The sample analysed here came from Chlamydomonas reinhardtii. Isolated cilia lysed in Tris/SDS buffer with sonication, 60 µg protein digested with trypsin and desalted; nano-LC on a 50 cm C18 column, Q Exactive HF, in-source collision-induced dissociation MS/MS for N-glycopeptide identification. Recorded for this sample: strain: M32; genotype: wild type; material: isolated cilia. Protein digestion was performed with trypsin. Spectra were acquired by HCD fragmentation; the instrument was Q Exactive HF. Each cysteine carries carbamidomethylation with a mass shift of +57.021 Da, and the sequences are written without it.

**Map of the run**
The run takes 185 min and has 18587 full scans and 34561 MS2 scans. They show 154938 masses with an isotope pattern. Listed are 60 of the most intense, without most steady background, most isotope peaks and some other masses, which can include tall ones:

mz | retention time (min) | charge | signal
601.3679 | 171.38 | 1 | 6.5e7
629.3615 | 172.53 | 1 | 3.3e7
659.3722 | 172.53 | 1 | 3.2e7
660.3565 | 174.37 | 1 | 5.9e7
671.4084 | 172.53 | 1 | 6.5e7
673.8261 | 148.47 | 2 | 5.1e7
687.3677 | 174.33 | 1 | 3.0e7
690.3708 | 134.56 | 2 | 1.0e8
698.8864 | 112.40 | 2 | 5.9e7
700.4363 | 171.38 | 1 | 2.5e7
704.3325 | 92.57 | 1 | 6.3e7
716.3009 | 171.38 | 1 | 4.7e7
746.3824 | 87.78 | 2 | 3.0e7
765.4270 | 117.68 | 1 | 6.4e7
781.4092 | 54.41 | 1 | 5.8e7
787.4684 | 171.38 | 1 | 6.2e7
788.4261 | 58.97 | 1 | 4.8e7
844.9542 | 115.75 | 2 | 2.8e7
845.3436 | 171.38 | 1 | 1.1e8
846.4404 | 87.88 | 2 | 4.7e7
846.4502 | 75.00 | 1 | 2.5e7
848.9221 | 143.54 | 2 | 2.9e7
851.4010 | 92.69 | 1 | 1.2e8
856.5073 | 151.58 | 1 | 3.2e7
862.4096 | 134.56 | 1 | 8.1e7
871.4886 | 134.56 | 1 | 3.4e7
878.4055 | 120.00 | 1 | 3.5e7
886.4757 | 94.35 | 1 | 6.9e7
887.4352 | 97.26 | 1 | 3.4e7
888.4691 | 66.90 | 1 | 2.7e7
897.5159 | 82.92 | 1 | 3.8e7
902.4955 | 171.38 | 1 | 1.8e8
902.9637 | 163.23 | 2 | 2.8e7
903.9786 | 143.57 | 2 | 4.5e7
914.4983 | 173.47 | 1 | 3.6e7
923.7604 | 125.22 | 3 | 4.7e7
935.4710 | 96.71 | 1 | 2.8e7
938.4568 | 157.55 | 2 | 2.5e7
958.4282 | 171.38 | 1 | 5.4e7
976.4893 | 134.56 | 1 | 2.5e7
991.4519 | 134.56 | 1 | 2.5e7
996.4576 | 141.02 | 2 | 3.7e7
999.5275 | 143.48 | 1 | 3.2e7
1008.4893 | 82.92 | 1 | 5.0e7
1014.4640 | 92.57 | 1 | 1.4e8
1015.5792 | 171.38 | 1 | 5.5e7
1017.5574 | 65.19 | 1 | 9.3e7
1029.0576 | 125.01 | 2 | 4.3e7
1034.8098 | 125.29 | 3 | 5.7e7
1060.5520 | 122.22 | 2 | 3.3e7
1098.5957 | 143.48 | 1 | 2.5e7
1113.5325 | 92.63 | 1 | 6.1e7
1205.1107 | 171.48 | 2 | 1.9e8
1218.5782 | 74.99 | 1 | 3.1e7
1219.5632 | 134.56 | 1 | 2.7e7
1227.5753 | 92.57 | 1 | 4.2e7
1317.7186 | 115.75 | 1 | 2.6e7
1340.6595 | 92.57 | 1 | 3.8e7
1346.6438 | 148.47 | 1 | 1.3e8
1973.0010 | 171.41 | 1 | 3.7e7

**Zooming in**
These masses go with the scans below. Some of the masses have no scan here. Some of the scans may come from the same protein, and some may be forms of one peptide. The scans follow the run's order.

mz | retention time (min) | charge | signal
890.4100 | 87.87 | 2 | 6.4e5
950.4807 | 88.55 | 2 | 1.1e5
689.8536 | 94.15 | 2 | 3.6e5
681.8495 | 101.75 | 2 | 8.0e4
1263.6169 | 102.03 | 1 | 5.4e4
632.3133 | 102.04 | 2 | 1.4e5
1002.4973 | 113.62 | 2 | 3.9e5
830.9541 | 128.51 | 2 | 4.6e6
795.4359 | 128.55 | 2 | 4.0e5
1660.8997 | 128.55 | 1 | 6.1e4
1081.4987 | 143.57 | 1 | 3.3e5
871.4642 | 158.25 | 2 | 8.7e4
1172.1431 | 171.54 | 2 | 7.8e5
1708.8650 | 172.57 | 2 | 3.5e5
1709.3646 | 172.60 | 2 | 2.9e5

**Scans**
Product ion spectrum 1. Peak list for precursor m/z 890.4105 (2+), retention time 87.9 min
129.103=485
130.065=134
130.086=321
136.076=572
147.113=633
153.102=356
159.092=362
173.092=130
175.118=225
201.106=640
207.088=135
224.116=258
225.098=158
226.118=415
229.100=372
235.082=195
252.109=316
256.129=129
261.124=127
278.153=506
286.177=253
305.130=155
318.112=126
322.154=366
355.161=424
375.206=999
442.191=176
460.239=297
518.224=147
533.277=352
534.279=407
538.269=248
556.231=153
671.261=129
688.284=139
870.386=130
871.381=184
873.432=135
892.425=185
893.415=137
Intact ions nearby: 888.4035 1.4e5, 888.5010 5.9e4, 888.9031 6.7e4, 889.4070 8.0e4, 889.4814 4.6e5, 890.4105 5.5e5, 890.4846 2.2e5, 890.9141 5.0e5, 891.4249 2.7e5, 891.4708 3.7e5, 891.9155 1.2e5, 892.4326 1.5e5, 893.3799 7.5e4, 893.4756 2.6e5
Proposed peptide: WYNHSLSPQEYPMK
Match confidence: 90%
Close rivals: -
Source protein: Flagellar associated protein (CHLRE_14g614850v5, A0A2K3CXH6)
Explained peaks: 129.103: y1-H2O | 130.086: y1-NH3 | 136.076: imm. Y | 147.113: y1 | 159.092: imm. W | 201.106: internal-PM-CO | 207.088: internal-HS-H2O | 224.116: internal-NH-CO | 225.098: internal-HS | 226.118: internal-PQ | 229.100: internal-PM | 252.109: internal-NH | 261.124: y2-NH3 | 278.153: y2 | 322.154: a2 | 355.161: internal-PQE | 375.206: y3 | 442.191: internal-SPQE | 518.224: internal-PQEY | 538.269: y4 | 671.261: b5-NH3 | 688.284: b5 | 870.386: b7-H2O | 871.381: b7-NH3 | 892.425: y7

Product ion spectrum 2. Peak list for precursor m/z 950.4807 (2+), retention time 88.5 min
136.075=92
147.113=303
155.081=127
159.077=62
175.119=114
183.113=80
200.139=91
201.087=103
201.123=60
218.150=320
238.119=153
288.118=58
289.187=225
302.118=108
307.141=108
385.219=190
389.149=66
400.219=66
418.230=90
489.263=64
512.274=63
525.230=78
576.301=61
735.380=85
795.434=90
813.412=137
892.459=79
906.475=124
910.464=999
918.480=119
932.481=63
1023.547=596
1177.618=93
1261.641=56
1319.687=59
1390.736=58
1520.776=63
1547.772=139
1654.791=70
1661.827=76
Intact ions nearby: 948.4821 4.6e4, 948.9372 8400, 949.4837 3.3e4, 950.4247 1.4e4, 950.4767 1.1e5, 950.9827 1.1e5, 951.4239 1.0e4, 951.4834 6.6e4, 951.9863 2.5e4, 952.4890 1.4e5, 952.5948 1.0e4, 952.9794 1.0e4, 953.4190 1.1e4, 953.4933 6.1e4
Proposed peptide: EVRPALEDLPGM[+15.9949]SAEAAK
Match confidence: 99%
Close rivals: -
Source protein: Flagellar associated protein (CHLRE_14g614850v5, A0A2K3CXH6)
Explained peaks: 147.113: y1 | 155.081: internal-PG | 159.077: internal-SA | 200.139: y2-H2O | 201.087: internal-AE | 201.123: a2 | 218.150: y2 | 288.118: internal-SAE | 289.187: y3 | 302.118: internal-PGM[+15.9949] | 385.219: b3 | 389.149: internal-PGM[+15.9949]S | 400.219: y4-H2O | 418.230: y4 | 489.263: y5 | 512.274: b9²⁺ | 576.301: y6 | 795.434: b7 | 813.412: y9-CH4SO | 892.459: b8-H2O | 910.464: b8 | 918.480: p-CH4SO²⁺ | 1023.547: b9 | 1177.618: b11 | 1547.772: b15-CH4SO

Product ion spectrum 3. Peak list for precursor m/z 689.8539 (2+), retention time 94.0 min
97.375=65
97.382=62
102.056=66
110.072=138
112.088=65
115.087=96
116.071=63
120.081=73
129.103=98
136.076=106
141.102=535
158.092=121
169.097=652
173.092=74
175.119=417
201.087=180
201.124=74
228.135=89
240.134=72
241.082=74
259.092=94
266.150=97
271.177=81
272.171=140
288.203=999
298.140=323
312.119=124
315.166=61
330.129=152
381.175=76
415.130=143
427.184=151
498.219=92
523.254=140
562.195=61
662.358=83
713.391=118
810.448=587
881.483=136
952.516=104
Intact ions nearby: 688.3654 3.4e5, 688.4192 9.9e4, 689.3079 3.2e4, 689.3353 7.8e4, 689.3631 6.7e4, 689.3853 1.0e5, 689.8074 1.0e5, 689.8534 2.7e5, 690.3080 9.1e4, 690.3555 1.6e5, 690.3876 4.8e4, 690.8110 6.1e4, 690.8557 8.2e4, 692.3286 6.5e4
Proposed peptide: PAEEAAPPAAADLR
Match confidence: 99%
Close rivals: -
Source protein: Flagellar associated protein (CHLRE_14g614850v5, A0A2K3CXH6)
Explained peaks: 102.056: imm. E | 112.088: imm. R-NH3 | 141.102: a2 | 158.092: y1-NH3 | 169.097: b2 | 173.092: internal-AE-CO | 175.119: y1 | 201.087: internal-AE | 240.134: internal-AAP | 241.082: internal-EE-H2O | 259.092: internal-EE | 266.150: internal-APP | 271.177: y2-NH3 | 288.203: y2 | 298.140: b3 | 312.119: internal-AEE-H2O | 330.129: internal-AEE | 427.184: b4 | 498.219: b5 | 523.254: internal-PPAAAD | 713.391: y7 | 810.448: y8 | 881.483: y9 | 952.516: y10

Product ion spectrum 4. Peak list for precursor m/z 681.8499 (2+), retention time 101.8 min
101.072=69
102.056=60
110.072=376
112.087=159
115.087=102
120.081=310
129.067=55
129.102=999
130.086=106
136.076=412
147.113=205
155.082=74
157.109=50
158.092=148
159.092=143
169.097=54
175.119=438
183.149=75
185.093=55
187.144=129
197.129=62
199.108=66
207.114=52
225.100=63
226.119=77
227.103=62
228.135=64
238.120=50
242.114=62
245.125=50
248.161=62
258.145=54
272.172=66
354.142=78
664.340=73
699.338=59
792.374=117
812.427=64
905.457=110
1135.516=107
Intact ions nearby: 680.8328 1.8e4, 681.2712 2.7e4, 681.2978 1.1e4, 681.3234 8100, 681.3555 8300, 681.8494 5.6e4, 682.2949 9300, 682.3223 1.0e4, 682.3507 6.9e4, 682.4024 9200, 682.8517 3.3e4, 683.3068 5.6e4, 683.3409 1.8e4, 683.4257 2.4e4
Proposed peptide: VKDDIWTGWSR
Match confidence: 85%
Close rivals: -
Source protein: Flagellar associated protein (CHLRE_14g614850v5, A0A2K3CXH6)
Explained peaks: 112.087: imm. R-NH3 | 157.109: y1-H2O | 158.092: y1-NH3 | 159.092: imm. W | 175.119: y1 | 245.125: y2-NH3 | 792.374: y6 | 905.457: y7 | 1135.516: y9

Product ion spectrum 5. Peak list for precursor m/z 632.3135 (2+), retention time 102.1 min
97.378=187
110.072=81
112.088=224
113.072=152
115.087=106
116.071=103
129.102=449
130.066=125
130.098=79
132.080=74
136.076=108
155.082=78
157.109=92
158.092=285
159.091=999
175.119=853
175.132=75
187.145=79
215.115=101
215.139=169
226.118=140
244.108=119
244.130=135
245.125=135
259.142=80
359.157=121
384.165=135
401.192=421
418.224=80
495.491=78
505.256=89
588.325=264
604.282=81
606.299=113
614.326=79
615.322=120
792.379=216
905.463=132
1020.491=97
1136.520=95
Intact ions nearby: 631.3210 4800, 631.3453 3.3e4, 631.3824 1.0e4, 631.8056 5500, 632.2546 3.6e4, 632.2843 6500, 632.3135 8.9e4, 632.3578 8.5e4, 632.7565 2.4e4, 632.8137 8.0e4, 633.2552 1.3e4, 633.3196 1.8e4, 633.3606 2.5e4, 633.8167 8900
Relative to scan 4, this peptide measures about 99.07 Da lighter. Shared peaks include scan 4's y1, y6 and y7.
Proposed peptide: KDDIWTGWSR
Match confidence: 99%
Close rivals: -
Source protein: Flagellar associated protein (CHLRE_14g614850v5, A0A2K3CXH6)
Explained peaks: 112.088: imm. R-NH3 | 157.109: y1-H2O | 158.092: y1-NH3 | 159.091: imm. W | 175.119: y1 | 226.118: b2-H2O | 244.108: internal-GW | 244.130: b2 | 245.125: y2-NH3 | 359.157: b3 | 505.256: y4 | 606.299: y5 | 792.379: y6 | 905.463: y7 | 1020.491: y8

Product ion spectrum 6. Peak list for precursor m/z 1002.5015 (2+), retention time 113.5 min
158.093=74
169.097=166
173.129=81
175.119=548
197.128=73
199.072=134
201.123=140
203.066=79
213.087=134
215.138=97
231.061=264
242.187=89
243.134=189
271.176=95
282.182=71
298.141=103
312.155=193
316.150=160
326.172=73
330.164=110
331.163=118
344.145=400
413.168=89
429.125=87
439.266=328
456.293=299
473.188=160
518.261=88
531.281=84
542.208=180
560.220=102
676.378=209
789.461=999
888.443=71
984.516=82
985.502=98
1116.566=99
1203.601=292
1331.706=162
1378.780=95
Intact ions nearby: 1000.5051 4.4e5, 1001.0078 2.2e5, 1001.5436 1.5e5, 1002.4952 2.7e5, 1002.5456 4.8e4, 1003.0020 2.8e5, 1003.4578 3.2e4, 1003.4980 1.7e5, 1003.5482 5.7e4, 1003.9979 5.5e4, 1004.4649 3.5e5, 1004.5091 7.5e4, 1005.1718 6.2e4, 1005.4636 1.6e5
Proposed peptide: DDIESLKSDPDIGYPAIR
Match confidence: 99%
Close rivals: -
Source protein: Flagellar associated protein (CHLRE_14g614850v5, A0A2K3CXH6)
Explained peaks: 158.093: y1-NH3 | 169.097: internal-PA | 173.129: internal-SL-CO | 175.119: y1 | 201.123: internal-SL | 203.066: a2 | 213.087: internal-DP | 215.138: internal-IE-CO | 231.061: b2 | 242.187: internal-LK | 243.134: internal-IE | 271.176: y2-NH3 | 282.182: internal-PAI | 312.155: internal-IES-H2O | 316.150: a3 | 326.172: internal-PDI | 330.164: internal-IES | 331.163: internal-KSD | 344.145: b3 | 439.266: y4-NH3 | 456.293: y4 | 473.188: b4 | 542.208: b5-H2O | 560.220: b5 | 676.378: y6 | 789.461: y7 | 984.516: y9-NH3 | 1116.566: y10 | 1203.601: y11 | 1331.706: y12

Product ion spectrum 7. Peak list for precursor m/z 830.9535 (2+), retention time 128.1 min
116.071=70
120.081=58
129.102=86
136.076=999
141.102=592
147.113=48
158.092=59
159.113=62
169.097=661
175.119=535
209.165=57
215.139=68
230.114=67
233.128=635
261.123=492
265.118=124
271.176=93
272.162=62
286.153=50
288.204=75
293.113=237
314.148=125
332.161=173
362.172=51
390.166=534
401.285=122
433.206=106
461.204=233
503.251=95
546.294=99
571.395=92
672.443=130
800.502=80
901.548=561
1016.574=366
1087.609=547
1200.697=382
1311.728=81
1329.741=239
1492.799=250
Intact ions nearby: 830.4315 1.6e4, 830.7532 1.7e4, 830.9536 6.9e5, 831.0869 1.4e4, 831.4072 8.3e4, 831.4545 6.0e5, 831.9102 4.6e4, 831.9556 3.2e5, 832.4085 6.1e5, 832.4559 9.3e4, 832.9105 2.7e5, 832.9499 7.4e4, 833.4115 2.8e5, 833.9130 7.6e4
Proposed peptide: APYELADTQTGILLR
Match confidence: 99%
Close rivals: -
Source protein: Flagellar associated protein (CHLRE_14g614850v5, A0A2K3CXH6)
Explained peaks: 136.076: imm. Y | 141.102: a2 | 158.092: y1-NH3 | 169.097: b2 | 175.119: y1 | 230.114: internal-TQ | 233.128: internal-PY-CO | 261.123: internal-PY | 265.118: internal-YE-CO | 271.176: y2-NH3 | 272.162: internal-TGI | 288.204: y2 | 293.113: internal-YE | 314.148: b3-H2O | 332.161: b3 | 390.166: internal-PYE | 401.285: y3 | 433.206: a4 | 461.204: b4 | 503.251: internal-PYEL | 571.395: y5 | 672.443: y6 | 800.502: y7 | 901.548: y8 | 1016.574: y9 | 1087.609: y10 | 1200.697: y11 | 1311.728: y12-H2O | 1329.741: y12 | 1492.799: y13

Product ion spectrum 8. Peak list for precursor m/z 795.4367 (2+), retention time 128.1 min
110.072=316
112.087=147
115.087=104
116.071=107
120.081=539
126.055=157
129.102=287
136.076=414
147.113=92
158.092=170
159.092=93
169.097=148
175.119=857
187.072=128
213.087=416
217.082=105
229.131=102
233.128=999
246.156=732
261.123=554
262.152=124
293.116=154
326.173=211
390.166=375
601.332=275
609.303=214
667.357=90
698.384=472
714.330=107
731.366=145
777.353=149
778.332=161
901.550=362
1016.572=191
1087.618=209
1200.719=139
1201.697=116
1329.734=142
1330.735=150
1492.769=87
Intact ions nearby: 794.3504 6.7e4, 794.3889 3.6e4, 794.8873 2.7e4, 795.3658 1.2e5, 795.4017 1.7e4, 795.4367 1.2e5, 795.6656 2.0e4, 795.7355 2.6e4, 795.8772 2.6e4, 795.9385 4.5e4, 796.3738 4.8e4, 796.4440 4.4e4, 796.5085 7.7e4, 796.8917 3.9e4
Against scan 7, the neutral mass is about 71.03 Da lighter. Recurring here: that scan's y1, y8, y9, y10 and y12. Shifted by that mass: scan 7's b3 to 261.123 (b2 here), b4 to 390.166 (b3 here).
Proposed peptide: PYELADTQTGILLR
Match confidence: 90%
Close rivals: -
Source protein: Flagellar associated protein (CHLRE_14g614850v5, A0A2K3CXH6)
Explained peaks: 112.087: imm. R-NH3 | 136.076: imm. Y | 158.092: y1-NH3 | 175.119: y1 | 187.072: internal-AD | 217.082: internal-DT | 233.128: a2 | 261.123: b2 | 293.116: internal-YE | 390.166: b3 | 901.550: y8 | 1016.572: y9 | 1087.618: y10 | 1329.734: y12 | 1330.735: y12 M+1

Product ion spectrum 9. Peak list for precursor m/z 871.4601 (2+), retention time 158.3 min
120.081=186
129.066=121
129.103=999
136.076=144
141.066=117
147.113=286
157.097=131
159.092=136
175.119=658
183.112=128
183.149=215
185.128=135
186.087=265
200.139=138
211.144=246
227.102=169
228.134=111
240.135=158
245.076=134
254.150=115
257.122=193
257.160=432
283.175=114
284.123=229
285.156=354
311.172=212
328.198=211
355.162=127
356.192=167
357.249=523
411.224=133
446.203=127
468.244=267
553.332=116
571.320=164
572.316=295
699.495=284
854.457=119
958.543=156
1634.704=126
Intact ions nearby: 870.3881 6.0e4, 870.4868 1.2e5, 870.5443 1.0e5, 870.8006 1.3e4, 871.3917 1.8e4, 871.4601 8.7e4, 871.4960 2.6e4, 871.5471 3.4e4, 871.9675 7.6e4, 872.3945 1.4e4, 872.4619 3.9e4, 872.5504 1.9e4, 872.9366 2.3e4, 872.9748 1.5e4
Proposed peptide: AGGVALDEAGVMDAKPLK
Match confidence: 90%
Close rivals: -
Source protein: Flagellar associated protein (CHLRE_14g614850v5, A0A2K3CXH6)
Explained peaks: 129.066: b2 | 129.103: y1-H2O | 147.113: y1 | 186.087: b3 | 228.134: internal-GVA | 257.160: a4 | 285.156: b4 | 328.198: a5 | 356.192: b5 | 357.249: y3 | 958.543: y9

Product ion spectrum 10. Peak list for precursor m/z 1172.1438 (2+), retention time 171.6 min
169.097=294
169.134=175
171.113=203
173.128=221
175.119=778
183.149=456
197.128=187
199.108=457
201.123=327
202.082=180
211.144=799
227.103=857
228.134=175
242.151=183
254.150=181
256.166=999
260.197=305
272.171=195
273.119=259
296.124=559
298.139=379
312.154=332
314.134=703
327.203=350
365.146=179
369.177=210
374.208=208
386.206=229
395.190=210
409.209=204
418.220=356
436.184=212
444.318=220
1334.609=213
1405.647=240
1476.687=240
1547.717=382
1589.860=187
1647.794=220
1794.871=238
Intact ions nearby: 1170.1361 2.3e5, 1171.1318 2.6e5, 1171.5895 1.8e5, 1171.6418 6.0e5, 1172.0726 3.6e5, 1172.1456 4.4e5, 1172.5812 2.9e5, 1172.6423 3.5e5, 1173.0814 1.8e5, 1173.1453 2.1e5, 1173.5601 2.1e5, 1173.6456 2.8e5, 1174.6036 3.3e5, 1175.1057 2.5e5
Proposed peptide: GVVAPESIGLAADEQFNSLAILK as its M+1 isotope
Match confidence: 60%
Close rivals: -
Source protein: Uncharacterized protein (CHLRE_17g700200v5, A0A2K3CNV7), if the peptide is right
Explained peaks: 256.166: b3 | 260.197: y2 | 327.203: b4 | 444.318: y4 | 1589.860: y15

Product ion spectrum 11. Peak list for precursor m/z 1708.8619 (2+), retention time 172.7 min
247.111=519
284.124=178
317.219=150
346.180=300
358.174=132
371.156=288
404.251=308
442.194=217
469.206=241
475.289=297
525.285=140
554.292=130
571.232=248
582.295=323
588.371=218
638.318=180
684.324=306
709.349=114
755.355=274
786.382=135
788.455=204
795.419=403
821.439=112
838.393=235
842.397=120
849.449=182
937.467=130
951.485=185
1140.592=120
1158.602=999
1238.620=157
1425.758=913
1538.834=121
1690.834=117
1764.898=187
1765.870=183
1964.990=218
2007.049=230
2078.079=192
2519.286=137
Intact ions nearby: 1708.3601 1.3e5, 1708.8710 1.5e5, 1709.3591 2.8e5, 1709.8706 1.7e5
Proposed peptide: VM[+15.9949]VWGPAGMFLGFPGEGQLPGLPSGEAELASLGK as its M+1 isotope
Match confidence: 90%
Close rivals: -
Source protein: Flagellar associated protein (CHLRE_14g614850v5, A0A2K3CXH6)
Explained peaks: 247.111: b2 | 284.124: internal-PGE | 317.219: y3 | 346.180: b3 | 371.156: internal-PSGE | 404.251: y4 | 442.194: internal-PSGEA | 469.206: internal-PGEGQ | 475.289: y5 | 525.285: b5-CH4SO | 571.232: internal-PSGEAE | 588.371: y6 | 788.455: y8 | 1140.592: y12-H2O | 1158.602: y12 | 1425.758: y15 | 1538.834: y16 | 2007.049: y21

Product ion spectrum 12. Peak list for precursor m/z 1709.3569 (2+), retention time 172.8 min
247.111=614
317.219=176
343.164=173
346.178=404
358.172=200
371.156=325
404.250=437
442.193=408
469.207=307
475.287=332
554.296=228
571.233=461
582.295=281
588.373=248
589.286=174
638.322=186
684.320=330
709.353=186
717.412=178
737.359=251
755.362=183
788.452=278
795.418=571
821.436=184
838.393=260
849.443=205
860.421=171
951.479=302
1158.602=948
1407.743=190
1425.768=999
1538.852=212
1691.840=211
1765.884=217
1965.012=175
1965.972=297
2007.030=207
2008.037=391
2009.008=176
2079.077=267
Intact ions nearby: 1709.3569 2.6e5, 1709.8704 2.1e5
Proposed peptide: VM[+15.9949]VWGPAGMFLGFPGEGQ[+0.9840]LPGLPSGEAELASLGK as its M+1 isotope
Match confidence: 65%
Close rivals: VM[+15.9949]VWGPAGMFLGFPGEGQLPGLPSGEAELASLGK as its M+2 isotope (25%)
Source protein: Flagellar associated protein (CHLRE_14g614850v5, A0A2K3CXH6)
Explained peaks, taking the likeliest candidate: 247.111: b2 | 317.219: y3 | 346.178: b3 | 371.156: internal-PSGE | 404.250: y4 | 442.193: internal-PSGEA | 475.287: y5 | 571.233: internal-PSGEAE | 588.373: y6 | 589.286: b5 | 717.412: y7 | 788.452: y8 | 1158.602: y12 | 1407.743: y15-H2O | 1425.768: y15 | 1538.852: y16 | 2008.037: y21

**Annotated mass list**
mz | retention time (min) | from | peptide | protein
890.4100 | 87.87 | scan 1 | WYNHSLSPQEYPMK | Flagellar associated protein (A0A2K3CXH6)
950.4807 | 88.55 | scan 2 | EVRPALEDLPGM[+15.9949]SAEAAK | Flagellar associated protein (A0A2K3CXH6)
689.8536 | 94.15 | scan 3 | PAEEAAPPAAADLR | Flagellar associated protein (A0A2K3CXH6)
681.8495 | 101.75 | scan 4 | VKDDIWTGWSR | Flagellar associated protein (A0A2K3CXH6)
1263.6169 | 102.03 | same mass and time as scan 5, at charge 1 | KDDIWTGWSR | Flagellar associated protein (A0A2K3CXH6)
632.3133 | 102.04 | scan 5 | KDDIWTGWSR | Flagellar associated protein (A0A2K3CXH6)
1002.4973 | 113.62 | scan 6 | DDIESLKSDPDIGYPAIR | Flagellar associated protein (A0A2K3CXH6)
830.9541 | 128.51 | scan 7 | APYELADTQTGILLR | Flagellar associated protein (A0A2K3CXH6)
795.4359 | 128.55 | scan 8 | PYELADTQTGILLR | Flagellar associated protein (A0A2K3CXH6)
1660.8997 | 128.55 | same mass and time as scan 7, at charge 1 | APYELADTQTGILLR | Flagellar associated protein (A0A2K3CXH6)
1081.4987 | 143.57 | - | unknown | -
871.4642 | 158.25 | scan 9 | AGGVALDEAGVMDAKPLK | Flagellar associated protein (A0A2K3CXH6)
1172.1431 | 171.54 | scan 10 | GVVAPESIGLAADEQFNSLAILK as its M+1 isotope (uncertain) | Uncharacterized protein (A0A2K3CNV7), if the peptide is right
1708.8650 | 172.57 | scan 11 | VM[+15.9949]VWGPAGMFLGFPGEGQLPGLPSGEAELASLGK as its M+1 isotope | Flagellar associated protein (A0A2K3CXH6)
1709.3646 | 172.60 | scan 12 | VM[+15.9949]VWGPAGMFLGFPGEGQ[+0.9840]LPGLPSGEAELASLGK as its M+1 isotope (uncertain) | Flagellar associated protein (A0A2K3CXH6)

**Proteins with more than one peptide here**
- Scans 1, 2, 3, 4, 5, 6, 7, 8, 9, 11 and 12: 10 peptides of Flagellar associated protein (CHLRE_14g614850v5, A0A2K3CXH6). These scans cover residues 1285-1298, 1304-1317, 1668-1685, 1747-1761, 1782-1810, 1906-1923 and 1970-2003 of its 2057 residues.